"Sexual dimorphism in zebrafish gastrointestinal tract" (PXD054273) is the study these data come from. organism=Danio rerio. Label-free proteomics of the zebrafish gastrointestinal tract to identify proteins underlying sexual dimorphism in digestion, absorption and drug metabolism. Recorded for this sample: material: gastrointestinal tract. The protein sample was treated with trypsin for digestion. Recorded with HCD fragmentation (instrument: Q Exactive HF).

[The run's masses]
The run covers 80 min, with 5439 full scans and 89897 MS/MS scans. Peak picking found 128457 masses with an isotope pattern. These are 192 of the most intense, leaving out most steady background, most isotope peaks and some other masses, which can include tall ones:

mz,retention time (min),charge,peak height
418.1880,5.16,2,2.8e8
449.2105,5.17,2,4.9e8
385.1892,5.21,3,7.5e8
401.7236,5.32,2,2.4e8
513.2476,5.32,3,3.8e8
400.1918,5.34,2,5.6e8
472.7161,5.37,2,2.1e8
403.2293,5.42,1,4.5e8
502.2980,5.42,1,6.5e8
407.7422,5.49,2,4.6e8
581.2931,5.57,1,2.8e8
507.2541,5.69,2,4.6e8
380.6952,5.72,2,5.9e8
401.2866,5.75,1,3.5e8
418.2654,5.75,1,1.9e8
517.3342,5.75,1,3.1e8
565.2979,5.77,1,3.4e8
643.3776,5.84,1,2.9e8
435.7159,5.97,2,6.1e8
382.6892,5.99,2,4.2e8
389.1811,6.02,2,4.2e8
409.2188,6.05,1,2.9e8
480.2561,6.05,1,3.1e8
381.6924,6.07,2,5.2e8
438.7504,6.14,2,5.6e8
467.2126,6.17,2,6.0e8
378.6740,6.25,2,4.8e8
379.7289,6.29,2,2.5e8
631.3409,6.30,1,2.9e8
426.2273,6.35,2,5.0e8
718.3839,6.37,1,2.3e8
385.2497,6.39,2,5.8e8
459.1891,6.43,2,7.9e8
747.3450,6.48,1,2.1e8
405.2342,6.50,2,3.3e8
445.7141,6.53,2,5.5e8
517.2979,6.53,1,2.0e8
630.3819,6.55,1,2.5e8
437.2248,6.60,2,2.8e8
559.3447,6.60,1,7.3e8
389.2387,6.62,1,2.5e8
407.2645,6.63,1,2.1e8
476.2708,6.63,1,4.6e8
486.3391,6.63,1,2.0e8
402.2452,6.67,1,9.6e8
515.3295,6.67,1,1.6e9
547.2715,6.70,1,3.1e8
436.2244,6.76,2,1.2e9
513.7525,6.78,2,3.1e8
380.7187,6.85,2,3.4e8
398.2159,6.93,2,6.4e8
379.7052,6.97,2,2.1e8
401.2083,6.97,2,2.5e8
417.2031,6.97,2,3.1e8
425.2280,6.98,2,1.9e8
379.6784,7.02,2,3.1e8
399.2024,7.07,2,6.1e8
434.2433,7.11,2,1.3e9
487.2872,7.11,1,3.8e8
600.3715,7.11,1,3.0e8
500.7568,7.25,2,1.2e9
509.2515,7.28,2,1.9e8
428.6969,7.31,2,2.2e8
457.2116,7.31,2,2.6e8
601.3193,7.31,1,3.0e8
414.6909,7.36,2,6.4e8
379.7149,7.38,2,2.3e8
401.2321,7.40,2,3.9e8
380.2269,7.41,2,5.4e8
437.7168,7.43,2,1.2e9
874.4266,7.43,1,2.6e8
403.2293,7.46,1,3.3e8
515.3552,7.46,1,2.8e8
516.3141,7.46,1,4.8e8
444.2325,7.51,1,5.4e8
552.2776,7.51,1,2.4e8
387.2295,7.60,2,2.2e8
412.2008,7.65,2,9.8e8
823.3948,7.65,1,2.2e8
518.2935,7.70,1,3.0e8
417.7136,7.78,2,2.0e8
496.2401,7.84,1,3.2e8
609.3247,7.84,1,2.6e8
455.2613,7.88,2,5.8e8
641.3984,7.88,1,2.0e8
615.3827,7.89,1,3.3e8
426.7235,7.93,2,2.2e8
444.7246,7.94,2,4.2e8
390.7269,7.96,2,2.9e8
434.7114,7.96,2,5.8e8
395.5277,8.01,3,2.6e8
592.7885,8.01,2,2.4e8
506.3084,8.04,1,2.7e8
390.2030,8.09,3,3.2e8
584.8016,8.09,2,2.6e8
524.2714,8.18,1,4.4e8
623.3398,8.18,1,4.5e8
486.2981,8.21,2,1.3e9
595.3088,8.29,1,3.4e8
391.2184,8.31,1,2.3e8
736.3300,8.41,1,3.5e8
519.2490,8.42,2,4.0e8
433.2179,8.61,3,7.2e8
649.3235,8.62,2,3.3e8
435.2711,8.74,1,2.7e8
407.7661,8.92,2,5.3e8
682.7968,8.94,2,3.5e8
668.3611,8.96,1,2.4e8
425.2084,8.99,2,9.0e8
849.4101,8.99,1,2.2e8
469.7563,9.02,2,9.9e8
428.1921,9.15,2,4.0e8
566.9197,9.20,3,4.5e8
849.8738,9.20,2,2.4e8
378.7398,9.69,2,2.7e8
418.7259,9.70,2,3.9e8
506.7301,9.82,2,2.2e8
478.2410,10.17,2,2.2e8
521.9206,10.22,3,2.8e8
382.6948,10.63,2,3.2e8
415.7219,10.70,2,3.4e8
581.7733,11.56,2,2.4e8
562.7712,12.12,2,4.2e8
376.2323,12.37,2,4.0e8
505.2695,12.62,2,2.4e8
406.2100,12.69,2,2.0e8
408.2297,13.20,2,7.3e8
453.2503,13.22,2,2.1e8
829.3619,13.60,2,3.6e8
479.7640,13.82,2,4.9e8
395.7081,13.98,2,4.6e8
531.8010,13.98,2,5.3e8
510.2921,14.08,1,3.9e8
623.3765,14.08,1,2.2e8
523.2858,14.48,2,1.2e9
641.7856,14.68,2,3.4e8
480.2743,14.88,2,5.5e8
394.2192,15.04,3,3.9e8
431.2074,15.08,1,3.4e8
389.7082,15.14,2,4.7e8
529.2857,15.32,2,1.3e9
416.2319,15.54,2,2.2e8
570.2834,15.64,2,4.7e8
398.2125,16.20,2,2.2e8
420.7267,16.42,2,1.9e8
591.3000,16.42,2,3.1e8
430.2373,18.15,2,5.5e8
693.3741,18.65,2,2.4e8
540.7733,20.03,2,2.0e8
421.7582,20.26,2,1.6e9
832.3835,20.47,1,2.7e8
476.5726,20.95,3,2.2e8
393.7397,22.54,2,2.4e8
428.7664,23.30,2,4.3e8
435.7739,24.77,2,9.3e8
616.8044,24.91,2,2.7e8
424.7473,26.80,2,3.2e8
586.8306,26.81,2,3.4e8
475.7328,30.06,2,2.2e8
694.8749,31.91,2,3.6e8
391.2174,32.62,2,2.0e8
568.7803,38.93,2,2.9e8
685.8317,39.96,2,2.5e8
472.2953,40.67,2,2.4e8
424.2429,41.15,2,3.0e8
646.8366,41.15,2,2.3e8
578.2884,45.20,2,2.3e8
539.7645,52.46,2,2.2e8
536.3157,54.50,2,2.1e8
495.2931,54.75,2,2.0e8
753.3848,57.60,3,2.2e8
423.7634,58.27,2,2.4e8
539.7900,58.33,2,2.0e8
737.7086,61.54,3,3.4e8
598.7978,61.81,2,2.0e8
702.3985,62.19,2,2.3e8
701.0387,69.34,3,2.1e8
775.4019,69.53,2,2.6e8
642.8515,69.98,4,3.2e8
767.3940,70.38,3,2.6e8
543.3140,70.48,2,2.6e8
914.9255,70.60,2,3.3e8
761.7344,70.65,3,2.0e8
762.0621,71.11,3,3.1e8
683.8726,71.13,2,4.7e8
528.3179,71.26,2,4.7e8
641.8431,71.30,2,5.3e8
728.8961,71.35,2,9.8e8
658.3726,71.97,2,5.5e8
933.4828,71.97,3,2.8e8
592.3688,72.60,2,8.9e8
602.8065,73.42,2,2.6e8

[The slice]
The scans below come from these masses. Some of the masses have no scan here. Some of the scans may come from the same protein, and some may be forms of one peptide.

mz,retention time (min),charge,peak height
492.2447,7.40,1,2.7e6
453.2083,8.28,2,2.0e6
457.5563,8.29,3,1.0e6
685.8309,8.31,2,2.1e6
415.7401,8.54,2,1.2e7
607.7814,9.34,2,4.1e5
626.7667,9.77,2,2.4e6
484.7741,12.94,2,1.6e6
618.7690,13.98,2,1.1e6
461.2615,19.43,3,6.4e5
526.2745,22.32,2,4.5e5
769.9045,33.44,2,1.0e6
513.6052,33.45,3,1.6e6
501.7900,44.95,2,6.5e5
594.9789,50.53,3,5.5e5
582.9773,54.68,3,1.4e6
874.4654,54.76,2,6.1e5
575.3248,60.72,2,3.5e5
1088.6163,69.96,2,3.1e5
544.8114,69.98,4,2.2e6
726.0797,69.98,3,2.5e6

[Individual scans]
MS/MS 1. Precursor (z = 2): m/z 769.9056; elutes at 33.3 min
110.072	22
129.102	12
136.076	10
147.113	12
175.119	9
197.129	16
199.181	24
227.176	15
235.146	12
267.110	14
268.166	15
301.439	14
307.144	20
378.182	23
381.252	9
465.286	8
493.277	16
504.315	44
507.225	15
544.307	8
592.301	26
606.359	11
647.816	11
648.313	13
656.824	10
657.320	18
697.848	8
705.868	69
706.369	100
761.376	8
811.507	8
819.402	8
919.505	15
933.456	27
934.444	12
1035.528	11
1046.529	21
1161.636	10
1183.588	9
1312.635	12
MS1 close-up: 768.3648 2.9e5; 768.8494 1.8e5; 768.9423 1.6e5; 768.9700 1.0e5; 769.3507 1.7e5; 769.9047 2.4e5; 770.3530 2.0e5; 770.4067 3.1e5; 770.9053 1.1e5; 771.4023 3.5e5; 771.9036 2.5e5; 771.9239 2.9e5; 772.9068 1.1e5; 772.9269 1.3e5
Peak labels: {"110.072": "Imm-H", "129.102": "y1-H2O", "147.113": "y1", "199.181": "a2", "227.176": "b2", "267.110": "int EH", "307.144": "y2", "378.182": "y3", "465.286": "a4", "493.277": "b4", "507.225": "y4", "592.301": "y10 2+", "606.359": "b5", "647.816": "y11-H2O 2+", "648.313": "y11-NH3 2+", "656.824": "y11 2+", "819.402": "y7", "919.505": "b8", "933.456": "y8", "1046.529": "y9", "1161.636": "b10", "1183.588": "y10", "1312.635": "y11"}
Assignment: IIEHLNQALEAC(+57.02)K
Confidence: 0.99
Other candidates: n/a
Source protein: 1-phosphatidylinositol phosphodiesterase (LOC100000275, A0A8M9NZW1)

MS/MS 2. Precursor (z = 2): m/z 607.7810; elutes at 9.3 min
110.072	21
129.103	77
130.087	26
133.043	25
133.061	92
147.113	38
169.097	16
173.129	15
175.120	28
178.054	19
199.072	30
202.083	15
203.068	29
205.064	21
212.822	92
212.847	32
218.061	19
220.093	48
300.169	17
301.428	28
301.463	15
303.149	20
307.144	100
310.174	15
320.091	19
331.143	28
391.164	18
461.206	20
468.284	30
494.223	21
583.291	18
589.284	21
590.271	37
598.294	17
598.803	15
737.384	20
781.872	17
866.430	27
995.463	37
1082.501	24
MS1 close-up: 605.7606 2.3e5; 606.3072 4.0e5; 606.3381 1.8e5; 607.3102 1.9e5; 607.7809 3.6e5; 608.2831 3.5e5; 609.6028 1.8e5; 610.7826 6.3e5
Peak labels: {"133.061": "y1", "202.083": "y2-H2O", "203.068": "y2-NH3", "220.093": "y2", "468.284": "b4", "737.384": "b7", "866.430": "b8", "995.463": "b9", "1082.501": "b10"}
Assignment: KPLEPDGEESN
Confidence: 0.99
Other candidates: n/a
Source protein: Cationic amino acid transporter 2 family protein (zgc:175280, A9JTI3)

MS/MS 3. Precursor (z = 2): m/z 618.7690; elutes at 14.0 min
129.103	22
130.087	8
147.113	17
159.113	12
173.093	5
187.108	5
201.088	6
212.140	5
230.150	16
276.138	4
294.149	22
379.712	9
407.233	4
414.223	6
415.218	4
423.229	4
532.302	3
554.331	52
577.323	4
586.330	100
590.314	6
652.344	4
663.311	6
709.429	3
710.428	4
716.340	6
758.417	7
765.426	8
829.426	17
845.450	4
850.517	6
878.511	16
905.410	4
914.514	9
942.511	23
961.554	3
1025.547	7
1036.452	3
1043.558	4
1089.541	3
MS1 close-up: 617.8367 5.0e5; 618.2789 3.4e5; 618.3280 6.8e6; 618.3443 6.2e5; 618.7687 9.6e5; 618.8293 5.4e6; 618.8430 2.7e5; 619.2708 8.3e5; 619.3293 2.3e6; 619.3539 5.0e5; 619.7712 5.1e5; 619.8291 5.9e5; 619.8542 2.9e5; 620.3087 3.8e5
Peak labels: {"129.103": "y1-H2O", "130.087": "y1-NH3", "147.113": "y1", "173.093": "a2", "201.088": "b2", "663.311": "y6", "905.410": "y8", "1036.452": "y9"}
Assignment: AEMNQGSGEWK
Confidence: 0.85
Other candidates: n/a
Source protein: Cytochrome c oxidase subunit 4 (cox4i1, Q6TNV0)

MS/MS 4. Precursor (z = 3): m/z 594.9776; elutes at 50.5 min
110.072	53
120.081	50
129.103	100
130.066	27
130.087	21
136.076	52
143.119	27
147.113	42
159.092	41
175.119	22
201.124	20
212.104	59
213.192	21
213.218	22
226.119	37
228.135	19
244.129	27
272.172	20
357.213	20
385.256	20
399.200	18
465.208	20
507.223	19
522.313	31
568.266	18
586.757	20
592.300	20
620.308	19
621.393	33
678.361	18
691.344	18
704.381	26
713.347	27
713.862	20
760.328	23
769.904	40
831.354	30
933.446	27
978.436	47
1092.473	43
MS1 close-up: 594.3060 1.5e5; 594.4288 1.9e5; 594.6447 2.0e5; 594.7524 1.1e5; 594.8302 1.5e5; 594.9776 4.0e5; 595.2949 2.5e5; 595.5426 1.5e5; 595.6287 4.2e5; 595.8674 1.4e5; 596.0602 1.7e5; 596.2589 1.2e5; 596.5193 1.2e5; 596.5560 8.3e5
Peak labels: {"110.072": "Imm-H", "129.103": "y1-H2O", "130.087": "y1-NH3", "147.113": "y1", "226.119": "b2-H2O", "244.129": "b2", "357.213": "b3", "507.223": "y4", "592.300": "y10 2+", "620.308": "y5", "691.344": "y6", "769.904": "y13 2+", "933.446": "y8"}
Assignment: DKIIEHLNQALEAC(+57.02)K via the M+1 peak
Confidence: 0.99
Other candidates: n/a
Source protein: 1-phosphatidylinositol phosphodiesterase (LOC100000275, A0A8M9NZW1)

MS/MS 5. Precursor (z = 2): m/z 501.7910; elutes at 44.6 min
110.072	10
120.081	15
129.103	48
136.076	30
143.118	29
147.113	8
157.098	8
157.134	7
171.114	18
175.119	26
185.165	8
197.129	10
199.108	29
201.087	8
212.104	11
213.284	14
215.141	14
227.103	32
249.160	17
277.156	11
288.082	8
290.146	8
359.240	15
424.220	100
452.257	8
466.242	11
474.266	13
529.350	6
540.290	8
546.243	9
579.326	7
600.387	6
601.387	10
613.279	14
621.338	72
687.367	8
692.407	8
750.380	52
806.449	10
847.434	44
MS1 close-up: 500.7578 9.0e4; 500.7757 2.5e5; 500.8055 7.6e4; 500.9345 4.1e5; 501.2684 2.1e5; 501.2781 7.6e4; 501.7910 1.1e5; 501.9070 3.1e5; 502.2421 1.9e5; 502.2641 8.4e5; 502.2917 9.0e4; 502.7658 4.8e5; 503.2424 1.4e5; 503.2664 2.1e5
Peak labels: {"136.076": "Imm-Y", "175.119": "y1", "197.129": "b2", "452.257": "y8 2+", "466.242": "y4", "579.326": "y5", "692.407": "y6", "806.449": "y7"}
Assignment: VPNLIGYAR
Confidence: 0.90
Other candidates: n/a
Source protein: CDP-diacylglycerol--inositol 3-phosphatidyltransferase (cdipt, Q6NYP5)

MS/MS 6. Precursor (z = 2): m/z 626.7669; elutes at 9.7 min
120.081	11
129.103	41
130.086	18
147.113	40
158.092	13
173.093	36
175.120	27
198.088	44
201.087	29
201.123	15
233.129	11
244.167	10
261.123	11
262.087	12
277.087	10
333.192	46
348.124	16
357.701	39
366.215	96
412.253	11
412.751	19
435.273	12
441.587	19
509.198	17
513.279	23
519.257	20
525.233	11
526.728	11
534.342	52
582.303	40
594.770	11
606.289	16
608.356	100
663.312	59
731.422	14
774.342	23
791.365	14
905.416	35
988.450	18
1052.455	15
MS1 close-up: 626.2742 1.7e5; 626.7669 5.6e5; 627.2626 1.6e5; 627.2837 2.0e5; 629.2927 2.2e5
Relative to scan 3, this peptide measures about 16.00 Da heavier. Recurring here: that scan's b2, y1, y6 and y8. Shifted by that mass: scan 3's y9 to 1052.455.
Peak labels: {"129.103": "y1-H2O", "130.086": "y1-NH3", "147.113": "y1", "173.093": "a2", "201.087": "b2", "333.192": "y2", "348.124": "b3", "519.257": "y4", "526.728": "y9 2+", "594.770": "precursor-CH4SO 2+", "606.289": "y5", "663.312": "y6", "774.342": "y7-NH3", "791.365": "y7", "905.416": "y8", "988.450": "y9-CH4SO", "1052.455": "y9"}
Assignment: AEM(+15.99)NQGSGEWK
Confidence: 0.99
Other candidates: n/a
Source protein: Cytochrome c oxidase subunit 4 (cox4i1, Q6TNV0)

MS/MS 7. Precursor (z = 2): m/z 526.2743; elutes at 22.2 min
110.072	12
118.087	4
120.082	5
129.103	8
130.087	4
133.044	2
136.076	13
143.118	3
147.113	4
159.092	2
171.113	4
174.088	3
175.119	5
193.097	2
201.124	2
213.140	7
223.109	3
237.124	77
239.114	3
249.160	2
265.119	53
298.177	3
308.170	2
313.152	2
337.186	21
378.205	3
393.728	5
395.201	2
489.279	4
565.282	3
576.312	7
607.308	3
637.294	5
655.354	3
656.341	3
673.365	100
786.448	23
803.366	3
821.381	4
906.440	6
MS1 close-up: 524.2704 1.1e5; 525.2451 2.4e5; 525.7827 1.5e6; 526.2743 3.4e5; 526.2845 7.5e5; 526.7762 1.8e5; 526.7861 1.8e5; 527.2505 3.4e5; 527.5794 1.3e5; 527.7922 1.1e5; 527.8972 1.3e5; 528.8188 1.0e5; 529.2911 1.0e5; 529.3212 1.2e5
Peak labels: {"110.072": "Imm-H", "118.087": "y1", "143.118": "a2", "171.113": "b2", "637.294": "b6", "803.366": "b8-H2O", "821.381": "b8"}
Assignment: VAEEHAPSIV
Confidence: 0.70
Other candidates: n/a
Source protein: 26S proteasome regulatory subunit 4 (psmc1a, Q7ZWD1), if the peptide is right

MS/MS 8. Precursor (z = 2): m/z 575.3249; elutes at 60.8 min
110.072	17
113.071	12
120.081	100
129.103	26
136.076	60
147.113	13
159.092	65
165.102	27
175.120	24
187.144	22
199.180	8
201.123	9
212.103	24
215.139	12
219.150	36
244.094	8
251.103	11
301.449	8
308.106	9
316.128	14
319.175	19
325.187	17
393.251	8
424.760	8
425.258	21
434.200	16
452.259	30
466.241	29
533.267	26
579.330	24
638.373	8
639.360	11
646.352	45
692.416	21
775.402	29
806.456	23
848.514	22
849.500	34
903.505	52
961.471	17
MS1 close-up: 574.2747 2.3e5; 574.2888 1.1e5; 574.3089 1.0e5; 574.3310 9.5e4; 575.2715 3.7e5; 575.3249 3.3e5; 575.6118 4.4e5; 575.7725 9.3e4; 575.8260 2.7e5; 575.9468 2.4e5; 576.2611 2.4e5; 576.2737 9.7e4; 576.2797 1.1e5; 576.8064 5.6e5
Relative to scan 5, this peptide measures about 147.07 Da heavier. Recurring here: that scan's y1, y4, y5, y6, y7 and y8 2+.
Peak labels: {"120.081": "Imm-F", "136.076": "Imm-Y", "175.120": "y1", "212.103": "int PN", "219.150": "a2", "325.187": "int PNL", "452.259": "y8 2+", "466.241": "y4", "579.330": "y5", "692.416": "y6", "806.456": "y7", "903.505": "y8"}
Assignment: FVPNLIGYAR
Confidence: 0.99
Other candidates: n/a
Source protein: CDP-diacylglycerol--inositol 3-phosphatidyltransferase (cdipt, Q6NYP5)

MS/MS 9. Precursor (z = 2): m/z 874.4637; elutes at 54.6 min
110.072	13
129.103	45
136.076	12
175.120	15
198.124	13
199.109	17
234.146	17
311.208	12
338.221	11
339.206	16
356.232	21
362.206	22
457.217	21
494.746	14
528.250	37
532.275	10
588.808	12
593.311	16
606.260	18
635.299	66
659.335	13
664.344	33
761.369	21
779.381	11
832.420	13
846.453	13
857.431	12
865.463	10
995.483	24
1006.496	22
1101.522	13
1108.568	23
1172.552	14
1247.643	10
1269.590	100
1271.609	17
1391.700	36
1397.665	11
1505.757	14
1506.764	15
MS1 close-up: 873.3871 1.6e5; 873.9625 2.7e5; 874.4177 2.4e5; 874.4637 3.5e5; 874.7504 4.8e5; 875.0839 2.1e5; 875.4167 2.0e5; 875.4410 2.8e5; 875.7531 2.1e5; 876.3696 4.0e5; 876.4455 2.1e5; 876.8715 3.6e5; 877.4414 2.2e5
Peak labels: {"129.103": "y1-H2O", "136.076": "Imm-Y", "234.146": "y2", "338.221": "b3-H2O", "339.206": "b3-NH3", "356.232": "b3", "362.206": "y4", "832.420": "y8", "865.463": "precursor-NH3 2+", "995.483": "y9", "1108.568": "y10", "1391.700": "y12", "1505.757": "y13", "1506.764": "y13 iso1"}
Assignment: KINPWLYNNLEGASK via the M+1 peak
Confidence: 0.99
Other candidates: n/a
Source protein: 1-phosphatidylinositol phosphodiesterase (LOC100000275, A0A8M9NZW1)

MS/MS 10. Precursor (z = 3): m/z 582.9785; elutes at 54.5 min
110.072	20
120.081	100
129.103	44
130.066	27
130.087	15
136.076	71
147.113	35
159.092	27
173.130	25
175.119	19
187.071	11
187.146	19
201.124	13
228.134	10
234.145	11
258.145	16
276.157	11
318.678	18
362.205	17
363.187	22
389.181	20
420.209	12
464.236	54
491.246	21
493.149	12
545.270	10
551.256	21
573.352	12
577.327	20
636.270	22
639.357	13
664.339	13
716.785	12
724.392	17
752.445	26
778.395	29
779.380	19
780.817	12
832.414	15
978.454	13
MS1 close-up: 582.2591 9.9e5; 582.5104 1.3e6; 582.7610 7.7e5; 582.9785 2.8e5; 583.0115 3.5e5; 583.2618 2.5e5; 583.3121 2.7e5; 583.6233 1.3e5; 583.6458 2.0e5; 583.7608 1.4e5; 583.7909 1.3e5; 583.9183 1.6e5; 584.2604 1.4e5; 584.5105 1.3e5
Peak labels: {"129.103": "y1-H2O", "130.087": "y1-NH3", "136.076": "Imm-Y", "147.113": "y1", "159.092": "Imm-W", "234.145": "y2", "362.205": "y4", "491.246": "y5", "639.357": "b5", "752.445": "b6", "832.414": "y8", "978.454": "y9-NH3"}
Assignment: KINPWLYNNLEGASK
Confidence: 0.99
Other candidates: n/a
Source protein: 1-phosphatidylinositol phosphodiesterase (LOC100000275, A0A8M9NZW1)

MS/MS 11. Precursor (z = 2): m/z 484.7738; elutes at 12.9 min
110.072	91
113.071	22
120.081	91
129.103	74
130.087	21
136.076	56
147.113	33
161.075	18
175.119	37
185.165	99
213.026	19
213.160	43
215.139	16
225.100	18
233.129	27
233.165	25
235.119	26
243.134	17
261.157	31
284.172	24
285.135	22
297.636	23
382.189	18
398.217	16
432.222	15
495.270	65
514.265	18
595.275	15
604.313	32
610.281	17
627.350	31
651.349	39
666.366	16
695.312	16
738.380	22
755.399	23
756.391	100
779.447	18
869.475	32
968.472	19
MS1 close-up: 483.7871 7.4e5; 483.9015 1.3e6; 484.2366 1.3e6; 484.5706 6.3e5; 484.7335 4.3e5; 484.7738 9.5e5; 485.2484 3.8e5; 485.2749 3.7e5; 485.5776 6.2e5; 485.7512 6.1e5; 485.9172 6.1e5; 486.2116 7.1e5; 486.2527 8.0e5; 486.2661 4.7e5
Peak labels: {"110.072": "Imm-H", "129.103": "y1-H2O", "130.087": "y1-NH3", "147.113": "y1", "185.165": "a2", "213.160": "b2", "284.172": "y2", "514.265": "y4", "627.350": "y5", "738.380": "y6-H2O", "756.391": "y6", "869.475": "y7"}
Assignment: VLELTEHK
Confidence: 0.99
Other candidates: n/a
Source protein: Heterogeneous nuclear ribonucleoprotein D-like isoform X1 (hnrnpdl, A0AC58GJC7)

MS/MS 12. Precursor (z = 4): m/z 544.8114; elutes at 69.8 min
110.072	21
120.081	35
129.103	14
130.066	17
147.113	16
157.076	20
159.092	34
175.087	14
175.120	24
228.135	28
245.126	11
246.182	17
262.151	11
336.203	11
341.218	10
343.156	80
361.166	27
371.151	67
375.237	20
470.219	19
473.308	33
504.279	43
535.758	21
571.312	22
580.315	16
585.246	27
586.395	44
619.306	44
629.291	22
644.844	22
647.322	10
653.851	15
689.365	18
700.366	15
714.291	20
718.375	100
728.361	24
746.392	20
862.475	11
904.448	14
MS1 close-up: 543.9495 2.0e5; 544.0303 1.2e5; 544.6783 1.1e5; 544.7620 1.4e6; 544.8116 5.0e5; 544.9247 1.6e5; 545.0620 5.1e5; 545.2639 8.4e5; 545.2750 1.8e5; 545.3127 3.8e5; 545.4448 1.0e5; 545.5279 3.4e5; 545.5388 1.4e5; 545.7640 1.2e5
Peak labels: {"110.072": "Imm-H", "120.081": "Imm-F", "129.103": "y1-H2O", "147.113": "y1", "246.182": "y2", "336.203": "b3", "341.218": "int LNI", "473.308": "y4", "571.312": "b11-H2O 2+", "580.315": "b11 2+", "586.395": "y5", "644.844": "b12-H2O 2+", "653.851": "b12 2+", "689.365": "b13 2+", "746.392": "b14 2+"}
Assignment: VVHGVISQHTTFANVLNIVK
Confidence: 0.90
Other candidates: n/a
Source protein: 1-phosphatidylinositol phosphodiesterase (LOC100000275, A0A8M9NZW1)

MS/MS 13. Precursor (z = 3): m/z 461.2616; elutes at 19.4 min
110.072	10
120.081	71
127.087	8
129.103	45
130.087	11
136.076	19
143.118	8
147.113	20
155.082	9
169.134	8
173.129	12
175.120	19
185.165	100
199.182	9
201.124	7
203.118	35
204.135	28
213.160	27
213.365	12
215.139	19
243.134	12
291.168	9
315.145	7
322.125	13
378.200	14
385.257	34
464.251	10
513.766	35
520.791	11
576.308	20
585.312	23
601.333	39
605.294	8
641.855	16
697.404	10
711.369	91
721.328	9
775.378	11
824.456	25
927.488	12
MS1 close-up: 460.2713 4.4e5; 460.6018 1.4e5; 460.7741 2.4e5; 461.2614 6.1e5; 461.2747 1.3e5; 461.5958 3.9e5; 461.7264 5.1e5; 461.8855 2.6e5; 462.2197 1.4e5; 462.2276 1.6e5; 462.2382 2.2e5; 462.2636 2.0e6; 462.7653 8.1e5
Compared with scan 11, this peptide measures about 413.23 Da heavier. Shared peaks include scan 11's b2 and y1. Moved by the same mass: that scan's y2 to 697.404 (y6 here), y4 to 927.488 (y8 here).
Peak labels: {"110.072": "Imm-H", "129.103": "y1-H2O", "130.087": "y1-NH3", "147.113": "y1", "185.165": "a2", "204.135": "y2", "213.160": "b2", "464.251": "y8 2+", "520.791": "y9 2+", "576.308": "y10-H2O 2+", "585.312": "y10 2+", "641.855": "y11 2+", "697.404": "y6", "927.488": "y8"}
Assignment: VLELTEHKLDGK
Confidence: 0.99
Other candidates: n/a
Source protein: Heterogeneous nuclear ribonucleoprotein D-like isoform X1 (hnrnpdl, A0AC58GJC7)

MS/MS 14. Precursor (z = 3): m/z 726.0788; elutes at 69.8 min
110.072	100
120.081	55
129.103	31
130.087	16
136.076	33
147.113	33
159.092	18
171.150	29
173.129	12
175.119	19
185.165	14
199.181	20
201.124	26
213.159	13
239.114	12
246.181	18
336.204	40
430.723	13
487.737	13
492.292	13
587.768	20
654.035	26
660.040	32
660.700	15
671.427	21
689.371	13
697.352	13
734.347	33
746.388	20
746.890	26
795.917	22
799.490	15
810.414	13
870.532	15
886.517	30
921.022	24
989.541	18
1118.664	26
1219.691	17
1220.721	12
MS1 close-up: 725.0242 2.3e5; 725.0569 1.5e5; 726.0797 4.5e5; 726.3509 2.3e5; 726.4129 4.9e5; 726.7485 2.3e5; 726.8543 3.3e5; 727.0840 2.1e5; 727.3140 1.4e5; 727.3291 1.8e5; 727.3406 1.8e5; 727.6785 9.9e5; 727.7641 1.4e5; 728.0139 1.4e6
The same neutral mass as scan 12, in a different charge state and at about the same time. Shared peaks include that scan's b3, b13 2+, b14 2+, y1 and y2.
Peak labels: {"110.072": "Imm-H", "120.081": "Imm-F", "129.103": "y1-H2O", "130.087": "y1-NH3", "147.113": "y1", "171.150": "a2", "173.129": "int IS-CO", "185.165": "int VI-CO", "201.124": "int IS", "213.159": "int VI", "239.114": "int HT", "246.181": "y2", "336.204": "b3", "492.292": "b5", "689.371": "b13 2+", "746.388": "b14 2+", "746.890": "b14 2+ iso1", "795.917": "b15 2+", "799.490": "y7", "870.532": "y8", "921.022": "y17 2+", "989.541": "y18 2+", "1118.664": "y10", "1219.691": "y11"}
Assignment: VVHGVISQHTTFANVLNIVK
Confidence: 0.99
Other candidates: n/a
Source protein: 1-phosphatidylinositol phosphodiesterase (LOC100000275, A0A8M9NZW1)

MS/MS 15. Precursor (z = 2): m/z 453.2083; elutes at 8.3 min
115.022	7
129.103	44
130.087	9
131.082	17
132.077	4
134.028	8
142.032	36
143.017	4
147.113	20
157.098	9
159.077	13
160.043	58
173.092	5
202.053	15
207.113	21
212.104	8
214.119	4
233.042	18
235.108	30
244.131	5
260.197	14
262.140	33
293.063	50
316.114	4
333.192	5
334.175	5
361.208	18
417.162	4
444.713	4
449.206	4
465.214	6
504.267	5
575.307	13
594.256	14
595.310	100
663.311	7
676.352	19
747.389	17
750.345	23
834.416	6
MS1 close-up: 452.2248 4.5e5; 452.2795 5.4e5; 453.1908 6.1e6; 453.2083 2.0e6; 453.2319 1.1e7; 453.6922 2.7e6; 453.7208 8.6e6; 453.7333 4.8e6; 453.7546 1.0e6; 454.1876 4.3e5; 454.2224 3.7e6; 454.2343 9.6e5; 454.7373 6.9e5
Against scan 6, the neutral mass is about 347.12 Da lighter. Recurring here: that scan's y1, y2 and y6.
Peak labels: {"129.103": "y1-H2O", "130.087": "y1-NH3", "147.113": "y1", "333.192": "y2", "663.311": "y6"}
Assignment: NQGSGEWK
Confidence: 0.70
Other candidates: n/a
Source protein: Cytochrome c oxidase subunit 4 (cox4i1, Q6TNV0), if the peptide is right

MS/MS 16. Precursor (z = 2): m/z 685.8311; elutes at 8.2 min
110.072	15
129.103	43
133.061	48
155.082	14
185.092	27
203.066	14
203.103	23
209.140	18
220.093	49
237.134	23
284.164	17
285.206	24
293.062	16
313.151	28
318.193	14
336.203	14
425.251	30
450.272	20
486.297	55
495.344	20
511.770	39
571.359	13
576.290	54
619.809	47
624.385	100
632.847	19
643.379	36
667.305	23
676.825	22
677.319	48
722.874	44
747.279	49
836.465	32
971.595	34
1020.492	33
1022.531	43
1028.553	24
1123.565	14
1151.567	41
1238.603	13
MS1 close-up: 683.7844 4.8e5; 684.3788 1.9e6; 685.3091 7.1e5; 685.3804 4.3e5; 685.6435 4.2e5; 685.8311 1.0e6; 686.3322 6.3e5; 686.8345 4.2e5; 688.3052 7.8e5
Relative to scan 2, the neutral mass is about 156.10 Da heavier. Recurring here: that scan's y1 and y2. Moved by the same mass: that scan's b4 to 624.385 (b5 here), b8 to 1022.531 (b9 here), b9 to 1151.567 (b10 here), b10 to 1238.603 (b11 here).
Peak labels: {"133.061": "y1", "203.066": "y2-NH3", "220.093": "y2", "285.206": "b2", "495.344": "b4", "511.770": "b9 2+", "576.290": "b10 2+", "619.809": "b11 2+", "624.385": "b5", "676.825": "precursor-H2O 2+", "677.319": "precursor-NH3 2+", "747.279": "y7", "836.465": "b7", "1022.531": "b9", "1151.567": "b10", "1238.603": "b11"}
Assignment: RKPLEPDGEESN
Confidence: 0.99
Other candidates: n/a
Source protein: Cationic amino acid transporter 2 family protein (zgc:175280, A9JTI3)

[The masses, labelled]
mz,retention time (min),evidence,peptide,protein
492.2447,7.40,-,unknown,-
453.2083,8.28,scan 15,NQGSGEWK (uncertain),"cox4i1, if the peptide is right"
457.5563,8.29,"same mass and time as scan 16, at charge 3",RKPLEPDGEESN,Cationic amino acid transporter 2 family protein (A9JTI3)
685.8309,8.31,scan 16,RKPLEPDGEESN,Cationic amino acid transporter 2 family protein (A9JTI3)
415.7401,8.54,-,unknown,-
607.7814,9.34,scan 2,KPLEPDGEESN,Cationic amino acid transporter 2 family protein (A9JTI3)
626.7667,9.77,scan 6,AEM(+15.99)NQGSGEWK,cox4i1
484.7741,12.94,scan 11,VLELTEHK,hnrnpdl
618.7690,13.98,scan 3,AEMNQGSGEWK,cox4i1
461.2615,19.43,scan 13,VLELTEHKLDGK,hnrnpdl
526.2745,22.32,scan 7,VAEEHAPSIV (uncertain),"psmc1a, if the peptide is right"
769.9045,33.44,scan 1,IIEHLNQALEAC(+57.02)K,1-phosphatidylinositol phosphodiesterase (A0A8M9NZW1)
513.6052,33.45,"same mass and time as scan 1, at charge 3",IIEHLNQALEAC(+57.02)K,1-phosphatidylinositol phosphodiesterase (A0A8M9NZW1)
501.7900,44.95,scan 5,VPNLIGYAR,cdipt
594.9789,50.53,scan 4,DKIIEHLNQALEAC(+57.02)K via the M+1 peak,1-phosphatidylinositol phosphodiesterase (A0A8M9NZW1)
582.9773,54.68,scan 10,KINPWLYNNLEGASK,1-phosphatidylinositol phosphodiesterase (A0A8M9NZW1)
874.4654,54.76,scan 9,KINPWLYNNLEGASK via the M+1 peak,1-phosphatidylinositol phosphodiesterase (A0A8M9NZW1)
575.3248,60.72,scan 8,FVPNLIGYAR,cdipt
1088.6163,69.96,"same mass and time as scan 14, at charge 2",VVHGVISQHTTFANVLNIVK,1-phosphatidylinositol phosphodiesterase (A0A8M9NZW1)
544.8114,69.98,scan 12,VVHGVISQHTTFANVLNIVK,1-phosphatidylinositol phosphodiesterase (A0A8M9NZW1)
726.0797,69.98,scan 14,VVHGVISQHTTFANVLNIVK,1-phosphatidylinositol phosphodiesterase (A0A8M9NZW1)

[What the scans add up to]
- Scans 1, 4, 9, 10, 12 and 14: 4 peptides of 1-phosphatidylinositol phosphodiesterase (LOC100000275, A0A8M9NZW1). These scans cover residues 99-118, 204-218 and 247-261 of its 290 residues.
- Scans 2 and 16: 2 peptides of Cationic amino acid transporter 2 family protein (zgc:175280, A9JTI3). These scans cover residues 16-27 of its 613 residues.
- Scans 5 and 8: 2 peptides of CDP-diacylglycerol--inositol 3-phosphatidyltransferase (cdipt, Q6NYP5). These scans cover residues 9-18 of its 213 residues.
- Scans 11 and 13: 2 peptides of Heterogeneous nuclear ribonucleoprotein D-like isoform X1 (hnrnpdl, A0AC58GJC7). These scans cover residues 87-98 of its 296 residues.